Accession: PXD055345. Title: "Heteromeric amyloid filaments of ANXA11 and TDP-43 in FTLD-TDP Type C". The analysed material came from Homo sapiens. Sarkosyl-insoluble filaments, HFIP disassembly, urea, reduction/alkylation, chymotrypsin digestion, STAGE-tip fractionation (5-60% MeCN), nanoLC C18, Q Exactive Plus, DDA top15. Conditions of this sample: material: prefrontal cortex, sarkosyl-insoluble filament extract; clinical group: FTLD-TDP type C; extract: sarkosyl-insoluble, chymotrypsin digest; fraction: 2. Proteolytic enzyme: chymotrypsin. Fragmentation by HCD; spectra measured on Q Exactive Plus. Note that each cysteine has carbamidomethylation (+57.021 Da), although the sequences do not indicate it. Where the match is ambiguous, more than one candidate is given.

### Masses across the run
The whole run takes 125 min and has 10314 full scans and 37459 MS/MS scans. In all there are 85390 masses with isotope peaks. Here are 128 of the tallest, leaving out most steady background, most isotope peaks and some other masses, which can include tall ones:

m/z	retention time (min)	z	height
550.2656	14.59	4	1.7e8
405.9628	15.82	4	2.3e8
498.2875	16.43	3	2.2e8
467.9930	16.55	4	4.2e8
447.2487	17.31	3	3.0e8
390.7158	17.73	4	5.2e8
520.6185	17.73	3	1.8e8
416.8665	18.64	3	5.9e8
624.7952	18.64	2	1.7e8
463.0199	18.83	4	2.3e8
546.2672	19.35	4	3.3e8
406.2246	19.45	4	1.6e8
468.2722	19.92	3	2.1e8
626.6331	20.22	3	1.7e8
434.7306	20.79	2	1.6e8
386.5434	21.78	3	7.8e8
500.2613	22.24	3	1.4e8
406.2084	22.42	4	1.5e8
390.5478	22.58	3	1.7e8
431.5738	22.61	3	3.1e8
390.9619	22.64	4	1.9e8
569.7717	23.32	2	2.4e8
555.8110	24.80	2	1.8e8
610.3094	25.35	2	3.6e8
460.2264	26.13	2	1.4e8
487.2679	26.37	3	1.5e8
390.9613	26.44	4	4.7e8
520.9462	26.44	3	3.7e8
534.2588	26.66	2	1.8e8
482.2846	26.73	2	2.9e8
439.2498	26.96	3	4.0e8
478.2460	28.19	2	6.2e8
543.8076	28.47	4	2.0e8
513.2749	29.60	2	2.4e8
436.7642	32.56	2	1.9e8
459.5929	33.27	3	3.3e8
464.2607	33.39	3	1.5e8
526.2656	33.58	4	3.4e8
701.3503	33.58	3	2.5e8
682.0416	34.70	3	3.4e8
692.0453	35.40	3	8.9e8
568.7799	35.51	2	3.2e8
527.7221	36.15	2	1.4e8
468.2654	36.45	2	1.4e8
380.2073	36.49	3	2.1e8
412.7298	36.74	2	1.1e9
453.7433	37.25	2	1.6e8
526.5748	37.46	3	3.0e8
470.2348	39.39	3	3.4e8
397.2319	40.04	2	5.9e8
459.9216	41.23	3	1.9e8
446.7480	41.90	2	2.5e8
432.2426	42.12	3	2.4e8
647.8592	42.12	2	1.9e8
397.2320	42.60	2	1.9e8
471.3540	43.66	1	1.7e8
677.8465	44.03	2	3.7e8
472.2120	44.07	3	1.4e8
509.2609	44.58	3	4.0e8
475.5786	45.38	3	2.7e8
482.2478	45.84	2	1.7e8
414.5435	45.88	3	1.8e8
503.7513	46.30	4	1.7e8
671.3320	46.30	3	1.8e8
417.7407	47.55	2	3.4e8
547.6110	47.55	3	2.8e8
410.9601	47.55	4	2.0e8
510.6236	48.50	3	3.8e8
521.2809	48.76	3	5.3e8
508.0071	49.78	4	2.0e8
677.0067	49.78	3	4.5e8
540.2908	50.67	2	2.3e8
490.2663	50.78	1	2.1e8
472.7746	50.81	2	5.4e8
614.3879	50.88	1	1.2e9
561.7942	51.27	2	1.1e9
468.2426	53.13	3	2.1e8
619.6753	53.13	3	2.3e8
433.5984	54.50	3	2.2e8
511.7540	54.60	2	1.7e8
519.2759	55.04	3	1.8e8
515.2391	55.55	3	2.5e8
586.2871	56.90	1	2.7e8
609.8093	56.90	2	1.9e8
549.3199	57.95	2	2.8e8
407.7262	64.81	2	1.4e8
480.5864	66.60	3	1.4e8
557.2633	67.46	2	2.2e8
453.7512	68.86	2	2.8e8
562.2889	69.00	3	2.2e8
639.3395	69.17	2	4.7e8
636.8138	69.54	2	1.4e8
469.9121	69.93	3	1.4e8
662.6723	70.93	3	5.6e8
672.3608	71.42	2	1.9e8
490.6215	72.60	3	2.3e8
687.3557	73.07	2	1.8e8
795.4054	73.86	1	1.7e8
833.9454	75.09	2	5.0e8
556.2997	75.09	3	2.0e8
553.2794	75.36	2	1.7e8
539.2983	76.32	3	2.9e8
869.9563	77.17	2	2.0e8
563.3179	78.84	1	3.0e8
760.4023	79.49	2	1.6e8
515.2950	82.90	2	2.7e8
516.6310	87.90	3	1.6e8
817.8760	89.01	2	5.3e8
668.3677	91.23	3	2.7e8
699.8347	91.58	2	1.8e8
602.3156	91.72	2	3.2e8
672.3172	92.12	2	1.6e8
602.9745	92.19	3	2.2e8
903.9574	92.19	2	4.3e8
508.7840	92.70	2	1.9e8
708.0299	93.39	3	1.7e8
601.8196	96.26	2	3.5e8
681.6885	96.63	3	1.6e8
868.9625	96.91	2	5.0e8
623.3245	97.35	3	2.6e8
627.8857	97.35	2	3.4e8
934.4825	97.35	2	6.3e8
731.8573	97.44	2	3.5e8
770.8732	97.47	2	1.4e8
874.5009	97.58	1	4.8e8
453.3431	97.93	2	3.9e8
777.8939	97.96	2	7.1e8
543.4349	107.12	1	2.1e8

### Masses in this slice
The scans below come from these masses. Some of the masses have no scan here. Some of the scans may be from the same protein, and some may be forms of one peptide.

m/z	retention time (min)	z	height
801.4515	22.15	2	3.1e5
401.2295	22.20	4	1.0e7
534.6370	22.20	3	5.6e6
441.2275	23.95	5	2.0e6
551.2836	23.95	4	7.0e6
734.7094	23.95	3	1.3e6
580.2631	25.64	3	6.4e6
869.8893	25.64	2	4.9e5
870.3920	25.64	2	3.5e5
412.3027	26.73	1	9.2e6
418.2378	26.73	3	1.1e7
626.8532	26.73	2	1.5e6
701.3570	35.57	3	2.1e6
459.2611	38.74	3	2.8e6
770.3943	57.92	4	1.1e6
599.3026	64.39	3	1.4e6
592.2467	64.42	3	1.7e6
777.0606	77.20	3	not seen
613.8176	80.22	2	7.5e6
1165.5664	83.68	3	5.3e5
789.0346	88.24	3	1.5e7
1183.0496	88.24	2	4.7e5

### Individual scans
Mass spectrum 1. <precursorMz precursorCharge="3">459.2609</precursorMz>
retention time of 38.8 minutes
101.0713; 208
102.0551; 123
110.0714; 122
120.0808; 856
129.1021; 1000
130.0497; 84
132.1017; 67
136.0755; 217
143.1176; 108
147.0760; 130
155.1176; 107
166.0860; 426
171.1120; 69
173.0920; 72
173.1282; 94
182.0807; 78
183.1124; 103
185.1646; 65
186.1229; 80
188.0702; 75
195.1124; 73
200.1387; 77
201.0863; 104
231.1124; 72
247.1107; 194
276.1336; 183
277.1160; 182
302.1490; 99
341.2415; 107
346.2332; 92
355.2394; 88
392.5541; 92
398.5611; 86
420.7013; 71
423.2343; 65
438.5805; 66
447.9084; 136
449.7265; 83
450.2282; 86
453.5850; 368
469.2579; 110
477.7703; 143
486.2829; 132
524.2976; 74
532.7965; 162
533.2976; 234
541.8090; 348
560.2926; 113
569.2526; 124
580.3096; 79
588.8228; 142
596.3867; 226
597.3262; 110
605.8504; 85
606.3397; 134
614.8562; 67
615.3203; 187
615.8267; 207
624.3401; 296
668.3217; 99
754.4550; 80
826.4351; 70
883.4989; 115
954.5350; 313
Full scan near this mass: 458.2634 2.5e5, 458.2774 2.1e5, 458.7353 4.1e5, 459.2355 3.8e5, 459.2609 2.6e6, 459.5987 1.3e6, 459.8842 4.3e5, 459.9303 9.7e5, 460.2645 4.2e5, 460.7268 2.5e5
Annotation: 166.09 (y1); 524.30 (y8²⁺); 588.82 (y9²⁺); 624.34 (y10²⁺); 200.14 (b2); 954.54 (b8); 477.77 (b8²⁺); 605.85 (b10²⁺); 276.13 (y2-H2O); 277.12 (y2-NH3); 580.31 (y9-NH3²⁺); 615.83 (y10-NH3²⁺); 183.11 (b2-NH3); 469.26 (b8-NH3²⁺); 453.59 (precursor-NH3³⁺); 173.09 (int. AE-CO); 201.09 (int. AE); 101.07 (Q immonium); 102.06 (E immonium); 120.08 (F immonium)
Shortlist:
1) KAELERLNKQF	0.99
From: Myosin-9 (MYH9, P35579)

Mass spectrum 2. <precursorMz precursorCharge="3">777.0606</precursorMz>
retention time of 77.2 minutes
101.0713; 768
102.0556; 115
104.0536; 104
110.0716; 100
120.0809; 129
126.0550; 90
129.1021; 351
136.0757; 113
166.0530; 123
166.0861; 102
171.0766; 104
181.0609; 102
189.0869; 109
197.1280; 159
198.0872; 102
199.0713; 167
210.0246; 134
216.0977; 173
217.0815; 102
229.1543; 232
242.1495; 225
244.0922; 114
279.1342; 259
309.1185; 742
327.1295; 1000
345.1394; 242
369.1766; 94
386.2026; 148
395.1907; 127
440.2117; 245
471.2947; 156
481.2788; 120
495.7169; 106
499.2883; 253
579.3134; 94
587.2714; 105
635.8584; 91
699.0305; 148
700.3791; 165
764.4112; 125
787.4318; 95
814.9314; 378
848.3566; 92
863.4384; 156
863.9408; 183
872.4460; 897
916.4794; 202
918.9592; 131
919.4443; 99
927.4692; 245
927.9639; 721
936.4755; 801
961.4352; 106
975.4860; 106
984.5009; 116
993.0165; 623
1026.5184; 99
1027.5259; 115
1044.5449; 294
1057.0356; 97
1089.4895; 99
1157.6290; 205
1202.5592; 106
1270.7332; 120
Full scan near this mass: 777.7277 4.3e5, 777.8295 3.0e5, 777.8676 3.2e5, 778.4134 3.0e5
Annotation: 787.43 (y6); 916.48 (y7); 1044.54 (y8); 1157.63 (y9); 579.31 (y9²⁺); 635.86 (y10²⁺); 700.38 (y11²⁺); 764.41 (y12²⁺); 814.93 (y13²⁺); 872.45 (y14²⁺); 936.48 (y15²⁺); 993.02 (y16²⁺); 1057.04 (y17²⁺); 217.08 (b2); 345.14 (b3); 1026.52 (y8-H2O); 1027.53 (y8-NH3); 863.44 (y14-H2O²⁺); 863.94 (y14-NH3²⁺); 927.47 (y15-H2O²⁺); 927.96 (y15-NH3²⁺); 984.50 (y16-NH3²⁺); 199.07 (b2-H2O); 327.13 (b3-H2O); 440.21 (b4-H2O); 102.06 (a1); 189.09 (a2); 198.09 (int. SQ-H2O); 216.10 (int. SQ); 242.15 (int. QL); 244.09 (int. QD); 101.07 (Q immonium)
Shortlist:
1) ESQLQDTQELLQEENRQKL	0.99
From: Myosin-9 (MYH9, P35579)

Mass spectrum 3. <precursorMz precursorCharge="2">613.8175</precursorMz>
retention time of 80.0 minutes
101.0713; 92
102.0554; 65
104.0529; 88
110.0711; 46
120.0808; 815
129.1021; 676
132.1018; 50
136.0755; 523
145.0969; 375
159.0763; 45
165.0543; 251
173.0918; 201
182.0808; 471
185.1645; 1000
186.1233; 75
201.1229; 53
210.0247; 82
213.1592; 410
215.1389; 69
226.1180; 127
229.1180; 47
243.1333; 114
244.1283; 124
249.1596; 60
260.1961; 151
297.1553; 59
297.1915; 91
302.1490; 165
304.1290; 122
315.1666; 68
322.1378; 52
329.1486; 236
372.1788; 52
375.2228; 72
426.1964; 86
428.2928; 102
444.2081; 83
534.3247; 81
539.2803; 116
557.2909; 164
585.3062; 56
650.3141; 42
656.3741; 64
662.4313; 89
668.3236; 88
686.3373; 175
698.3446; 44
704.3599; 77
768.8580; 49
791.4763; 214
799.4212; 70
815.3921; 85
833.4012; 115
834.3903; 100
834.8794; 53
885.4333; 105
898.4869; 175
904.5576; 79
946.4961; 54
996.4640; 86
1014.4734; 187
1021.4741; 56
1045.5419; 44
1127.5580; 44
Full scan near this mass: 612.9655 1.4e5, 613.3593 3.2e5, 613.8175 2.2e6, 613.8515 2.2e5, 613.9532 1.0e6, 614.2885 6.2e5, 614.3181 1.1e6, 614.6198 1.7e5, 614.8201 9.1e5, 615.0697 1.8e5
Annotation: 182.08 (y1); 329.15 (y2); 885.43 (y7); 1014.47 (y8); 1127.56 (y9); 213.16 (b2); 898.49 (b8); 996.46 (y8-H2O); 185.16 (a2); 186.12 (int. GK); 215.14 (int. LE-CO); 243.13 (int. LE); 297.16 (int. EGK-H2O); 315.17 (int. EGK); 444.21 (int. EGKE); 102.06 (E immonium); 120.08 (F immonium); 136.08 (Y immonium)
Shortlist:
1) VLEGKELEFY	0.99
From: Small ribosomal subunit protein eS8 (RPS8, P62241)

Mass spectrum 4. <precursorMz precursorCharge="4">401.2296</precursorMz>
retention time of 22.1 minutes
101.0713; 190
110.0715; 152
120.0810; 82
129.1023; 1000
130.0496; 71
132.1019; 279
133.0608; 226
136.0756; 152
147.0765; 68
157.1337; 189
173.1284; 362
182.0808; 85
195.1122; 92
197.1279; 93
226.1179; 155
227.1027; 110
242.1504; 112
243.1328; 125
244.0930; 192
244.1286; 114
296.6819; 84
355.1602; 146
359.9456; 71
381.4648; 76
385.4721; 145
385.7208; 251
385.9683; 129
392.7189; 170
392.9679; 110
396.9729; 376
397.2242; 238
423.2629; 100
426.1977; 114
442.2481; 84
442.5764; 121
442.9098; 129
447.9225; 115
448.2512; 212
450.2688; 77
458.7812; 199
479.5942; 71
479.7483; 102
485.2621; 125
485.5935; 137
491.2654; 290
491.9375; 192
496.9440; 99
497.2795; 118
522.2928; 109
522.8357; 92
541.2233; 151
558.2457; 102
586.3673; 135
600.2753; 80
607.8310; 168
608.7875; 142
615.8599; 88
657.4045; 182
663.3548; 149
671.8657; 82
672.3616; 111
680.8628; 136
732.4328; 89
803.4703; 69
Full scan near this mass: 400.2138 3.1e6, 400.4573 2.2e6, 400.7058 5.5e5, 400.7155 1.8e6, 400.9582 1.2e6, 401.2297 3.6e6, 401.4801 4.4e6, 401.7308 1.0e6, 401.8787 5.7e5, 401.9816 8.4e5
Annotation: 132.10 (y1); 423.26 (y7²⁺); 458.78 (y8²⁺); 615.86 (y11²⁺); 491.94 (y13³⁺); 244.13 (b2); 558.25 (b5); 607.83 (b11²⁺); 448.25 (b12³⁺); 242.15 (y2-H2O); 243.13 (y2-NH3); 450.27 (y8-NH3²⁺); 226.12 (b2-H2O); 227.10 (b2-NH3); 355.16 (b3-NH3); 426.20 (b4-NH3); 541.22 (b5-NH3); 663.35 (b12-NH3²⁺); 396.97 (precursor-NH3⁴⁺); 101.07 (Q immonium); 397.22 (precursor-NH3⁴⁺ M+1)
Shortlist:
1) KDQADKASTRLKQL	0.99
From: Myosin-9 (MYH9, P35579)

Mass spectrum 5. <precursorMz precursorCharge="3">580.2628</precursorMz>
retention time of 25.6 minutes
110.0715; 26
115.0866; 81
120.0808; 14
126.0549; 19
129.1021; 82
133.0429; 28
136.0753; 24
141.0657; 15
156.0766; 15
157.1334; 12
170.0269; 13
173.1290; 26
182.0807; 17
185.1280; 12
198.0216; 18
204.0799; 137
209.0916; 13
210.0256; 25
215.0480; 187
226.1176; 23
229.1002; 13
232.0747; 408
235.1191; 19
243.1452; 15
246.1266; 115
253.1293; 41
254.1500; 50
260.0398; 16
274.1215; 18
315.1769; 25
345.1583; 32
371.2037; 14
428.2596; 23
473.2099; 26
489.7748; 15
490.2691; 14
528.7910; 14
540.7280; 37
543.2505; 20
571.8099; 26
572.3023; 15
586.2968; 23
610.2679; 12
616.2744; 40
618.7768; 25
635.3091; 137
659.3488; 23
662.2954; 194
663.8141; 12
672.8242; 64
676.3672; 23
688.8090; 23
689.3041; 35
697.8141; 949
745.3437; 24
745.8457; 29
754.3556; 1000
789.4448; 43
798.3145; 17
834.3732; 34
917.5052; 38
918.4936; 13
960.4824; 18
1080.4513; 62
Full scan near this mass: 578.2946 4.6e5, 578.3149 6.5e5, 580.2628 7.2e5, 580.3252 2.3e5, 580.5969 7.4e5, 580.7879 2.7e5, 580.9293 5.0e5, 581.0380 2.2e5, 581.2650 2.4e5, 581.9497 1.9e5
Annotation: 182.08 (y1); 798.31 (y7); 1080.45 (y10); 540.73 (y10²⁺); 618.78 (y11²⁺); 662.30 (y12²⁺); 697.81 (y13²⁺); 754.36 (y14²⁺); 834.37 (y15²⁺); 232.07 (b2); 345.16 (b3); 610.27 (y11-NH3²⁺); 688.81 (y13-H2O²⁺); 689.30 (y13-NH3²⁺); 745.34 (y14-H2O²⁺); 745.85 (y14-NH3²⁺); 204.08 (a2); 157.13 (int. IA-CO); 185.13 (int. IA); 246.13 (int. CI-CO); 274.12 (int. CI); 315.18 (int. ASR); 428.26 (int. IASR); 133.04 (C(cam) immonium); 136.08 (Y immonium)
Shortlist:
1) ACIASRPGQCGRADGY	0.99
From: Small ribosomal subunit protein eS8 (RPS8, P62241)

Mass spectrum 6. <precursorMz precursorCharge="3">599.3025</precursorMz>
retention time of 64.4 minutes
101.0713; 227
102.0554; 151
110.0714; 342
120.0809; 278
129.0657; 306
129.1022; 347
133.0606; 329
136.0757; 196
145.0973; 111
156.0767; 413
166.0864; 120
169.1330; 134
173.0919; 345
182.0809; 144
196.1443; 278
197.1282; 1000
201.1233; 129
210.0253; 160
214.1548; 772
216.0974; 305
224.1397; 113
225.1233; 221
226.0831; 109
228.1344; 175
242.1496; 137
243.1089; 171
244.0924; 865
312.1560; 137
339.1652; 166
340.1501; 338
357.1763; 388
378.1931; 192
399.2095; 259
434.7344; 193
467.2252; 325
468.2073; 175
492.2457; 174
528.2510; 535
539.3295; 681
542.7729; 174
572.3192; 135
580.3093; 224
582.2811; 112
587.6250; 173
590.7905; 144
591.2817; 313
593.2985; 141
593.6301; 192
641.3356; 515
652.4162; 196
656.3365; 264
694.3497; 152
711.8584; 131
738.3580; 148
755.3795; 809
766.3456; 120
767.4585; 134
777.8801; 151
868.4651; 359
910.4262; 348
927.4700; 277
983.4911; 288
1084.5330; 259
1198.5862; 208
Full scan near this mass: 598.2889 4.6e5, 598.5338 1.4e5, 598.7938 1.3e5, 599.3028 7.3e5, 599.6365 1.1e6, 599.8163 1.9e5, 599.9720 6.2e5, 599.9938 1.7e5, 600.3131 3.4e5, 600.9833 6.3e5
Annotation: 156.08 (y1); 243.11 (y2); 399.21 (y3); 528.25 (y4); 641.34 (y5); 755.38 (y6); 378.19 (y6²⁺); 868.47 (y7); 434.73 (y7²⁺); 983.49 (y8); 492.25 (y8²⁺); 1084.53 (y9); 542.77 (y9²⁺); 1198.59 (y10); 656.34 (y11²⁺); 777.88 (y13²⁺); 242.15 (b2); 357.18 (b3); 738.36 (y6-NH3); 590.79 (y10-H2O²⁺); 591.28 (y10-NH3²⁺); 711.86 (y12-NH3²⁺); 224.14 (b2-H2O); 225.12 (b2-NH3); 339.17 (b3-H2O); 340.15 (b3-NH3); 467.23 (b4-H2O); 468.21 (b4-NH3); 580.31 (b5-H2O); 694.35 (b6-H2O); 910.43 (b8-H2O); 101.07 (a1); 214.15 (a2); 593.30 (precursor-H2O³⁺); 593.63 (precursor-NH3³⁺); 216.10 (int. NT); 228.13 (int. IN); 244.09 (int. DQ); 102.06 (E immonium); 110.07 (H immonium)
Shortlist:
1) QIDQINTDLNLERSH	0.99
From: Myosin-9 (MYH9, P35579)

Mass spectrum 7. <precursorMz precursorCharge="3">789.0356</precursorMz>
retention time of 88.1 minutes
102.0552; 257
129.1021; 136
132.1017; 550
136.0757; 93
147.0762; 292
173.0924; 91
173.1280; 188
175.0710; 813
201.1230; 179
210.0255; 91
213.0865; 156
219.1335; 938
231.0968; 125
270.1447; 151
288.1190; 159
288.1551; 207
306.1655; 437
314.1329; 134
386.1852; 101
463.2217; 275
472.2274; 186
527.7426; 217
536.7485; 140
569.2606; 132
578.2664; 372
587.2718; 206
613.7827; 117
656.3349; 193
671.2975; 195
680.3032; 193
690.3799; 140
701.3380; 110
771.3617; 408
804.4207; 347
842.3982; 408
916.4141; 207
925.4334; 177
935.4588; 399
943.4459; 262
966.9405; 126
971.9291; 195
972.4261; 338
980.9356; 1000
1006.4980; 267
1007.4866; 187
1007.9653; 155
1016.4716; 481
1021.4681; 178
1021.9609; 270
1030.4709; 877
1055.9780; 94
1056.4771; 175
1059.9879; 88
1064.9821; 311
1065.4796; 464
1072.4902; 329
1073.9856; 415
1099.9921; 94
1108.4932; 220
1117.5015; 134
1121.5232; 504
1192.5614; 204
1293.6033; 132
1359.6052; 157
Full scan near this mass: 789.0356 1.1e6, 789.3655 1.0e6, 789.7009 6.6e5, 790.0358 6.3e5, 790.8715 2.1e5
Annotation: 132.10 (y1); 219.13 (y2); 306.17 (y3); 690.38 (y6); 804.42 (y7); 935.46 (y8); 1006.50 (y9); 1121.52 (y10); 1192.56 (y11); 1293.60 (y12); 656.33 (b5); 771.36 (b6); 386.19 (b6²⁺); 842.40 (b7); 943.45 (b8); 472.23 (b8²⁺); 1072.49 (b9); 536.75 (b9²⁺); 587.27 (b10²⁺); 1359.61 (b12); 680.30 (b12²⁺); 916.41 (b16²⁺); 980.94 (b17²⁺); 1030.47 (b18²⁺); 1073.99 (b19²⁺); 1117.50 (b20²⁺); 201.12 (y2-H2O); 288.16 (y3-H2O); 925.43 (b8-H2O); 463.22 (b8-H2O²⁺); 527.74 (b9-H2O²⁺); 578.27 (b10-H2O²⁺); 613.78 (b11-H2O²⁺); 671.30 (b12-H2O²⁺); 971.93 (b17-H2O²⁺); 972.43 (b17-NH3²⁺); 1021.47 (b18-H2O²⁺); 1021.96 (b18-NH3²⁺); 1064.98 (b19-H2O²⁺); 1065.48 (b19-NH3²⁺); 1108.49 (b20-H2O²⁺); 147.08 (int. SS-CO); 173.09 (int. AT); 175.07 (int. SS); 213.09 (int. TE-H2O); 231.10 (int. TE); 288.12 (int. DAT); 102.06 (E immonium)
Shortlist:
1) QRELEDATETADAMNREVSSL	0.99
From: Myosin-9 (MYH9, P35579)

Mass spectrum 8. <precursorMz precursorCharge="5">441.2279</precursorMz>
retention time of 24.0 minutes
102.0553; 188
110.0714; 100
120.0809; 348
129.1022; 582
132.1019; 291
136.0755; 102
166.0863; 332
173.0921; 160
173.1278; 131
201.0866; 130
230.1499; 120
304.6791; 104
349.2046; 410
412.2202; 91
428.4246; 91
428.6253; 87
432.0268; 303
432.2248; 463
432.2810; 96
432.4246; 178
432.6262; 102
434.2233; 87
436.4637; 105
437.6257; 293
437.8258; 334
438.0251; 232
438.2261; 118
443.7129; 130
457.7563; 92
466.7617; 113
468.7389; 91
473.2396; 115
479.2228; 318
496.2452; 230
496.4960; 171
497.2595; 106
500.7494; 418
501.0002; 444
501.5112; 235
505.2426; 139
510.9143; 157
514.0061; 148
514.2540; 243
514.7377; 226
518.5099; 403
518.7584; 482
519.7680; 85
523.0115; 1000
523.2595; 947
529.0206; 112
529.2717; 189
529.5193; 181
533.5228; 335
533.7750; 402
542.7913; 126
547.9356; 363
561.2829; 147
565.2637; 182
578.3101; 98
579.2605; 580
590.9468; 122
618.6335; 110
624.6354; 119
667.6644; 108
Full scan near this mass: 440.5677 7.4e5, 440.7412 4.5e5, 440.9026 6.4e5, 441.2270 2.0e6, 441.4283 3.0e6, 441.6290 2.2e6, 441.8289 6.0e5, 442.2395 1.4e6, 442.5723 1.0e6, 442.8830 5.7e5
Annotation: 132.10 (y1); 432.28 (y4); 349.20 (y9³⁺); 201.09 (b2); 479.22 (b8²⁺); 514.74 (b9²⁺); 579.26 (b10²⁺); 505.24 (b13³⁺); 547.94 (b14³⁺); 590.95 (b15³⁺); 624.64 (b16³⁺); 173.09 (a2); 437.63 (precursor-H2O⁵⁺); 437.83 (precursor-NH3⁵⁺); 102.06 (E immonium); 438.03 (precursor-NH3⁵⁺ M+1); 438.23 (precursor-NH3⁵⁺ M+2)
Shortlist:
1) AEERDRAEAEAREKETKAL	0.99
From: Myosin-9 (MYH9, P35579) (or a close relative)

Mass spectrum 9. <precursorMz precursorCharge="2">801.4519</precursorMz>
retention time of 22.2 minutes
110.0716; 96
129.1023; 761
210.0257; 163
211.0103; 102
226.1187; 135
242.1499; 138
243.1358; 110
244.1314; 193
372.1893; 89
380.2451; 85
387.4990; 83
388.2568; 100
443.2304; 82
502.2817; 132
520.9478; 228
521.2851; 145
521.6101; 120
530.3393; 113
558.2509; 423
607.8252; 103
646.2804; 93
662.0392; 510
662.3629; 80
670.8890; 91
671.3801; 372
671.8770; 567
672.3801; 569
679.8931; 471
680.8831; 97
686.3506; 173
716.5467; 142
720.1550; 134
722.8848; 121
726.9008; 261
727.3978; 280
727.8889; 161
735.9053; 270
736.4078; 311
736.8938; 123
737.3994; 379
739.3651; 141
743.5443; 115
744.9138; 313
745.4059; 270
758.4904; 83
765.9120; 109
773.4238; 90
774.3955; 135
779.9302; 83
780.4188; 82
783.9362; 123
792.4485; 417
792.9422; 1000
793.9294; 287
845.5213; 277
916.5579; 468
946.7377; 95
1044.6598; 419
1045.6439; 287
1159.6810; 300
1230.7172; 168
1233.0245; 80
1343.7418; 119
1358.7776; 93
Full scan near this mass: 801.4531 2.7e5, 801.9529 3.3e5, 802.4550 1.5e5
Same neutral mass as scan 4, in a different charge state and at about the same time. Shared peaks include scan 4's b2, b5 and b11²⁺.
Annotation: 388.26 (y3); 758.49 (y6); 845.52 (y7); 916.56 (y8); 1044.66 (y9); 1159.68 (y10); 1230.72 (y11); 1358.78 (y12); 679.89 (y12²⁺); 737.40 (y13²⁺); 244.13 (b2); 372.19 (b3); 443.23 (b4); 558.25 (b5); 686.35 (b6); 607.83 (b11²⁺); 671.88 (b12²⁺); 735.91 (b13²⁺); 242.15 (y2-H2O); 243.14 (y2-NH3); 670.89 (y12-H2O²⁺); 671.38 (y12-NH3²⁺); 226.12 (b2-H2O); 726.90 (b13-H2O²⁺); 727.40 (b13-NH3²⁺); 792.45 (precursor-H2O²⁺); 792.94 (precursor-NH3²⁺); 672.38 (b12²⁺ M+1); 736.41 (b13²⁺ M+1)
Shortlist:
1) KDQADKASTRLKQL	0.99
From: Myosin-9 (MYH9, P35579)

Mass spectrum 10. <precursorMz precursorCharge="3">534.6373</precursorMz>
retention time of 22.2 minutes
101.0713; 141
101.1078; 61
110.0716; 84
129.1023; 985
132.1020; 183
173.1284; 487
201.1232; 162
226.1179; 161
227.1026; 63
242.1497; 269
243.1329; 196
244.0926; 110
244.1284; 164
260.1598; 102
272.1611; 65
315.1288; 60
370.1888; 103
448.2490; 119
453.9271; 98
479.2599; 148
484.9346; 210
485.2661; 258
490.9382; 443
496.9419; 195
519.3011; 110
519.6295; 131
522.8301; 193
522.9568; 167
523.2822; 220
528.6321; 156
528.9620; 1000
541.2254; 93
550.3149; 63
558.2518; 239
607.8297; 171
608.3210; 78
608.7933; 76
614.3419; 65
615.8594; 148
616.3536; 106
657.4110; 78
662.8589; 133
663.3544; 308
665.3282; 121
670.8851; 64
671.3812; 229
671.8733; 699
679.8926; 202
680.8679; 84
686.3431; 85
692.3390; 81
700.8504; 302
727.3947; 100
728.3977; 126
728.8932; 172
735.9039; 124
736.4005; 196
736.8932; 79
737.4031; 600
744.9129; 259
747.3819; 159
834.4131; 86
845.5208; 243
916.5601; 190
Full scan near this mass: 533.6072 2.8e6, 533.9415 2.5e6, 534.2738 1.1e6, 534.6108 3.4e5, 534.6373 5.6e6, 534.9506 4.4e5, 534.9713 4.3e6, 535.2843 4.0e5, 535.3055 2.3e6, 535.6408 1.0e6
The same neutral mass as scan 4, at another charge and at about the same time. The peaks in common include scan 4's b2, b5, b11²⁺, y1 and y11²⁺.
Annotation: 132.10 (y1); 260.16 (y2); 845.52 (y7); 916.56 (y8); 522.83 (y9²⁺); 615.86 (y11²⁺); 679.89 (y12²⁺); 737.40 (y13²⁺); 244.13 (b2); 558.25 (b5); 686.34 (b6); 607.83 (b11²⁺); 671.87 (b12²⁺); 735.90 (b13²⁺); 242.15 (y2-H2O); 243.13 (y2-NH3); 670.89 (y12-H2O²⁺); 671.38 (y12-NH3²⁺); 728.40 (y13-H2O²⁺); 728.89 (y13-NH3²⁺); 226.12 (b2-H2O); 227.10 (b2-NH3); 541.23 (b5-NH3); 370.19 (b7-H2O²⁺); 663.35 (b12-NH3²⁺); 727.39 (b13-NH3²⁺); 101.11 (a1); 528.63 (precursor-H2O³⁺); 528.96 (precursor-NH3³⁺); 244.09 (int. DQ); 315.13 (int. DQA); 101.07 (Q immonium); 736.40 (b13²⁺ M+1)
Shortlist:
1) KDQADKASTRLKQL	0.99
From: Myosin-9 (MYH9, P35579)

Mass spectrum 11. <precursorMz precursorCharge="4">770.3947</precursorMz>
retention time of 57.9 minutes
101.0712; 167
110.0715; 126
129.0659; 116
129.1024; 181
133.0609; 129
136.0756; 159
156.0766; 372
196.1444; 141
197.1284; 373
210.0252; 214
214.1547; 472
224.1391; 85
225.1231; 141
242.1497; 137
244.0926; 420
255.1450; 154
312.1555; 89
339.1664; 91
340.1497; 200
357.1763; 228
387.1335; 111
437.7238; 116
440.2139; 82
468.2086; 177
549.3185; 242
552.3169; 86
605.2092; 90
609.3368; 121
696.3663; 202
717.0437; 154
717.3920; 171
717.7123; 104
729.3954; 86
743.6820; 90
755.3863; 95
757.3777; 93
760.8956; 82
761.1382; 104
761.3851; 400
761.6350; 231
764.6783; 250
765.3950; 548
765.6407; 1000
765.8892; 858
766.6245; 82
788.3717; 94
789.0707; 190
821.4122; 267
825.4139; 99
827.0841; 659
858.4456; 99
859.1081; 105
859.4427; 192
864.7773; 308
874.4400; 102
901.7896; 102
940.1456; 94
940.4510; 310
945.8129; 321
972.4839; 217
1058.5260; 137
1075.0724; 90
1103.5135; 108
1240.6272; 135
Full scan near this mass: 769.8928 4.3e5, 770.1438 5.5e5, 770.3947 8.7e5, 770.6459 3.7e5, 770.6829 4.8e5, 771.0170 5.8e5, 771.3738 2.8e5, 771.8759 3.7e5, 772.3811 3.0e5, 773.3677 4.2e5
Annotation: 729.40 (y6); 858.45 (y7); 972.48 (y8); 1075.07 (y18²⁺); 717.04 (y18³⁺); 755.39 (y19³⁺); 789.07 (y20³⁺); 827.08 (y21³⁺); 864.78 (y22³⁺); 945.81 (y24³⁺); 242.15 (b2); 357.18 (b3); 821.41 (b21³⁺); 224.14 (b2-H2O); 225.12 (b2-NH3); 339.17 (b3-H2O); 340.15 (b3-NH3); 468.21 (b4-NH3); 101.07 (a1); 214.15 (a2); 765.40 (precursor-H2O⁴⁺); 765.64 (precursor-NH3⁴⁺); 244.09 (int. DQ); 110.07 (H immonium); 765.89 (precursor-NH3⁴⁺ M+1); 859.44 (y7 M+1)
Shortlist:
1) QIDQINTDLNLERSHAQKNENARQQL with an M+2 precursor	0.85
From: Myosin-9 (MYH9, P35579)

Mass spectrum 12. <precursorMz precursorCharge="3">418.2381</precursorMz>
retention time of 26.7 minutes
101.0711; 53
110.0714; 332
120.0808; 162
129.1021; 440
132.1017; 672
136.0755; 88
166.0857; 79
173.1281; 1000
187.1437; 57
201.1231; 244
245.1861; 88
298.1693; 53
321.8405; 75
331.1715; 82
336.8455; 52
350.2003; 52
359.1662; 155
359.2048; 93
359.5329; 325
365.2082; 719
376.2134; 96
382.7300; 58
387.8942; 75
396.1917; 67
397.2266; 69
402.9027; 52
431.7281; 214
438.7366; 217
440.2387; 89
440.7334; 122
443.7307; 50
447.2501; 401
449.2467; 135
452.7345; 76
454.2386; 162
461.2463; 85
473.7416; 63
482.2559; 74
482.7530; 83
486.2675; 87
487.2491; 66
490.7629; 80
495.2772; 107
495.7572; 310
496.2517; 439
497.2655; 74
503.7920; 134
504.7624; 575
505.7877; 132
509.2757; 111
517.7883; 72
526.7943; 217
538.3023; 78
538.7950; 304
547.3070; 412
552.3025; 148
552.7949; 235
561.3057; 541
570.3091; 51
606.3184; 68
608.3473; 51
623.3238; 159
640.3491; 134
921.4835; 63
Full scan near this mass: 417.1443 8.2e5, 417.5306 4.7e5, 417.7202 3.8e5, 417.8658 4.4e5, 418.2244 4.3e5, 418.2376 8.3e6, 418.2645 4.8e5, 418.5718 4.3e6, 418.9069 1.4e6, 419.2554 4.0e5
Annotation: 132.10 (y1); 245.19 (y2); 526.79 (y8²⁺); 201.12 (b2); 486.27 (b4); 623.32 (b5); 376.21 (b6²⁺); 440.73 (b7²⁺); 504.76 (b8²⁺); 561.31 (b9²⁺); 517.79 (y8-H2O²⁺); 431.73 (b7-H2O²⁺); 495.76 (b8-H2O²⁺); 496.25 (b8-NH3²⁺); 552.30 (b9-H2O²⁺); 552.79 (b9-NH3²⁺); 173.13 (a2); 101.07 (Q immonium); 110.07 (H immonium)
Shortlist:
1) SLERHKEQLL	0.99
From: UBX domain-containing protein 6 (UBXN6, Q9BZV1)

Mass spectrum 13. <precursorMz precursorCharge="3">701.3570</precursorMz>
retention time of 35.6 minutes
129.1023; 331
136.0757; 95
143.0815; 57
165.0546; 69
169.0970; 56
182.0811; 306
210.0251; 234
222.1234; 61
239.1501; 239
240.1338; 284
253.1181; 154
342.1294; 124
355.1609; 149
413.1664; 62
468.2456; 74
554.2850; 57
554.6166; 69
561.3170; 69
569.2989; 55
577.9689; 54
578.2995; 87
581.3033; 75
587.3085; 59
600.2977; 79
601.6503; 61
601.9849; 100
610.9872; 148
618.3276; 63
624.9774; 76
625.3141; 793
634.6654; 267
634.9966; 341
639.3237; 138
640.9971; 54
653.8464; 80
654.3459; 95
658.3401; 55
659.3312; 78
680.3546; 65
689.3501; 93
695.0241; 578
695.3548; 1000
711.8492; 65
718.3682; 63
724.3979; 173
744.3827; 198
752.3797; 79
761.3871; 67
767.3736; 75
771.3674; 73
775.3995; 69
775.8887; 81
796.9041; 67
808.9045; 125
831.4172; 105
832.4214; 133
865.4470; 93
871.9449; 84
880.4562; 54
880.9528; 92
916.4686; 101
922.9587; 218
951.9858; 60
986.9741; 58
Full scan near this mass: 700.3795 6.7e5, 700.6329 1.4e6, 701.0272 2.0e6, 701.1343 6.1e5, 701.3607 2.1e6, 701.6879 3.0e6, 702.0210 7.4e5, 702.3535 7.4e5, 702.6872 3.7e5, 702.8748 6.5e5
Annotation: 182.08 (y1); 253.12 (y2); 680.35 (y6); 659.33 (y11²⁺); 744.38 (y13²⁺); 808.90 (y14²⁺); 865.45 (y15²⁺); 922.96 (y16²⁺); 658.34 (y17³⁺); 711.85 (b12²⁺); 240.13 (b2-H2O); 355.16 (b3-H2O); 468.25 (b4-H2O); 767.37 (b13-H2O²⁺); 831.42 (b14-H2O²⁺); 880.95 (b15-H2O²⁺); 916.47 (b16-H2O²⁺); 951.99 (b17-H2O²⁺); 695.35 (precursor-H2O³⁺); 136.08 (Y immonium)
Shortlist:
1) Q(deam)KDLEGLSQRHEEKVAAY	0.60
2) QKDLEGLSQRHEEKVAAY with an M+1 precursor	0.30
Either deamidation, or the instrument picked a heavier isotope.
From: Myosin-9 (MYH9, P35579)

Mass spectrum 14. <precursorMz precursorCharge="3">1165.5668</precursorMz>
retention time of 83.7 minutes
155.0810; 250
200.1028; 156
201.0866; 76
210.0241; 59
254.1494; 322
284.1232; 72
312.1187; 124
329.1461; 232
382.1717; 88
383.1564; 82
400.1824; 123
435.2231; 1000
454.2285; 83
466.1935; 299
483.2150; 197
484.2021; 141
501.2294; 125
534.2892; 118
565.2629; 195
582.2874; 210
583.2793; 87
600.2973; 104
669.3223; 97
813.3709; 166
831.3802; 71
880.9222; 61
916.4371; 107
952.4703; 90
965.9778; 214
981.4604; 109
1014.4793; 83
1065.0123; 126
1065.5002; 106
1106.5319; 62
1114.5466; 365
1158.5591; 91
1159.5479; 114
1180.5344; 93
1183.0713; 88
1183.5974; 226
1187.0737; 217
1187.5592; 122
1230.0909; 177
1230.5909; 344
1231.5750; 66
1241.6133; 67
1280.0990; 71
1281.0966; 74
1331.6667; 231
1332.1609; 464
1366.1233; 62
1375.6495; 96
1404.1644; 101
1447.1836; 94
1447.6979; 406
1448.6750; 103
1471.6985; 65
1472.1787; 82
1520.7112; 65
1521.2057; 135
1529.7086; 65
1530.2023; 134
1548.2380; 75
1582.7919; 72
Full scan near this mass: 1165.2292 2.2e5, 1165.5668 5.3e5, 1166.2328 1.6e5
Annotation: 435.22 (y4); 534.29 (y5); 1106.53 (y21²⁺); 1183.60 (y23²⁺); 1332.16 (y26²⁺); 1375.65 (y27²⁺); 1404.16 (y28²⁺); 1447.70 (y29²⁺); 200.10 (b2); 329.15 (b3); 400.18 (b4); 501.23 (b5); 600.30 (b6); 831.38 (b9); 1530.20 (b31²⁺); 312.12 (b3-NH3); 382.17 (b4-H2O); 383.16 (b4-NH3); 483.22 (b5-H2O); 484.20 (b5-NH3); 582.29 (b6-H2O); 583.28 (b6-NH3); 669.32 (b7-H2O); 813.37 (b9-H2O); 1471.70 (b30-H2O²⁺); 1472.18 (b30-NH3²⁺); 1521.21 (b31-H2O²⁺); 1159.55 (precursor-NH3³⁺); 155.08 (int. PG); 201.09 (int. AE); 254.15 (int. VPG)
Shortlist:
1) QAEATVSGSPEAPGTN(deam)VVSEPREEGSAHLAVPGVY with an M+1 precursor	0.85
From: UBX domain-containing protein 6 (UBXN6, Q9BZV1)

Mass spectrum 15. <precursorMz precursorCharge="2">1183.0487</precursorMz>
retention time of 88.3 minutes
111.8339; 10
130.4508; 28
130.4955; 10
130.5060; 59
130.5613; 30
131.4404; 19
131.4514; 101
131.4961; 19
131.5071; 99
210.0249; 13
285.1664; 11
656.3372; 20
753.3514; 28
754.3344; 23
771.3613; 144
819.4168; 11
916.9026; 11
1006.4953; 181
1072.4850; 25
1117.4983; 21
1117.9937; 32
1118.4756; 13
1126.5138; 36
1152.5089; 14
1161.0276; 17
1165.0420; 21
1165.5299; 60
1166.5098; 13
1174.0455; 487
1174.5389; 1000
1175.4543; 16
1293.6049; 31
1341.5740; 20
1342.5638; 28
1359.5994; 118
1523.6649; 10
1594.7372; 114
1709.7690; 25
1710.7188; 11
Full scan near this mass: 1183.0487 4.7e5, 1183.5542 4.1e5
Same neutral mass as scan 7, in a different charge state and at about the same time. Recurring here: that scan's b5, b6, b9, b12, b20²⁺, y9 and y12.
Annotation: 1006.50 (y9); 1293.60 (y12); 1594.74 (y15); 1709.77 (y16); 285.17 (b2); 656.34 (b5); 771.36 (b6); 1072.49 (b9); 1359.60 (b12); 1117.50 (b20²⁺); 753.35 (b6-H2O); 754.33 (b6-NH3); 1341.57 (b12-H2O); 1342.56 (b12-NH3); 1174.05 (precursor-H2O²⁺); 1174.54 (precursor-NH3²⁺); 1117.99 (b20²⁺ M+1)
Shortlist:
1) QRELEDATETADAMNREVSSL	0.90
From: Myosin-9 (MYH9, P35579)

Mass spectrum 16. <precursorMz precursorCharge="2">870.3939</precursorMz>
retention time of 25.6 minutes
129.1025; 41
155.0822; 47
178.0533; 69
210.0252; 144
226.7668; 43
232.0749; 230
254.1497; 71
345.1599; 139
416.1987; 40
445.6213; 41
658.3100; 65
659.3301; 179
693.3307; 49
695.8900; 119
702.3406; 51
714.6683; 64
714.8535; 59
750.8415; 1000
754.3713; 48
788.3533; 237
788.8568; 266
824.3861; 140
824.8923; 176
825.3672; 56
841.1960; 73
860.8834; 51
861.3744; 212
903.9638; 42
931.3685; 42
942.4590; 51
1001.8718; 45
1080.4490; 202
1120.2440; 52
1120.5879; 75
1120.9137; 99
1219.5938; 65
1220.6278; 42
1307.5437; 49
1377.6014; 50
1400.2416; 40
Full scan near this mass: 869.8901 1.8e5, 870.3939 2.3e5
Annotation: 1080.45 (y10); 754.37 (y14²⁺); 232.07 (b2); 345.16 (b3); 416.20 (b4); 659.33 (b6); 693.33 (b13²⁺); 750.84 (b14²⁺); 1377.60 (y13-NH3); 825.37 (y15-H2O²⁺); 860.88 (precursor-H2O²⁺); 861.37 (precursor-NH3²⁺); 155.08 (int. PG)
Shortlist:
1) ACIASRPGQCGRADGY with an M+1 precursor	0.90
From: Small ribosomal subunit protein eS8 (RPS8, P62241)

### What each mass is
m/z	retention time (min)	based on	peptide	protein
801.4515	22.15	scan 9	KDQADKASTRLKQL	MYH9
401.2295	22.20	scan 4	KDQADKASTRLKQL	MYH9
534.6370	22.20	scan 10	KDQADKASTRLKQL	MYH9
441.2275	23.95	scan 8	AEERDRAEAEAREKETKAL	MYH9 (or a close relative)
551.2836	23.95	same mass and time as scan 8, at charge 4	AEERDRAEAEAREKETKAL	MYH9 (or a close relative)
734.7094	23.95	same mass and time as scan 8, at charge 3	AEERDRAEAEAREKETKAL	MYH9 (or a close relative)
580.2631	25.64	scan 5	ACIASRPGQCGRADGY	RPS8
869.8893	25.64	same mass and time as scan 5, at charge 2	ACIASRPGQCGRADGY	RPS8
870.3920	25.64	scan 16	ACIASRPGQCGRADGY with an M+1 precursor	RPS8
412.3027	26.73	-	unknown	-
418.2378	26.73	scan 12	SLERHKEQLL	UBXN6
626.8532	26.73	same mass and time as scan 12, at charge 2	SLERHKEQLL	UBXN6
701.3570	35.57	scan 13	Q(deam)KDLEGLSQRHEEKVAAY (uncertain)	MYH9
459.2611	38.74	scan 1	KAELERLNKQF	MYH9
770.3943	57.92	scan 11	QIDQINTDLNLERSHAQKNENARQQL with an M+2 precursor	MYH9
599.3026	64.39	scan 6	QIDQINTDLNLERSH	MYH9
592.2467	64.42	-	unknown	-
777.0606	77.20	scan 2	ESQLQDTQELLQEENRQKL	MYH9
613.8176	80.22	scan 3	VLEGKELEFY	RPS8
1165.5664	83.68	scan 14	QAEATVSGSPEAPGTN(deam)VVSEPREEGSAHLAVPGVY with an M+1 precursor	UBXN6
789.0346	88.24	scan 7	QRELEDATETADAMNREVSSL	MYH9
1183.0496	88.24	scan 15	QRELEDATETADAMNREVSSL	MYH9

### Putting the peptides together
- Scans 1, 2, 4, 6, 7, 8, 9, 10, 11, 13 and 15: 8 peptides of Myosin-9 (MYH9, P35579). These scans cover residues 1307-1325, 1391-1408, 1461-1479, 1492-1502, 1758-1783, 1862-1875 and 1897-1917 of its 1960 residues. 1 of the peptides could also come from a close relative.
- Scans 3, 5 and 16: 2 peptides of Small ribosomal subunit protein eS8 (RPS8, P62241). These scans cover residues 173-198 of its 208 residues.
- Scans 12 and 14: 2 peptides of UBX domain-containing protein 6 (UBXN6, Q9BZV1). These scans cover residues 88-122 and 252-261 of its 441 residues.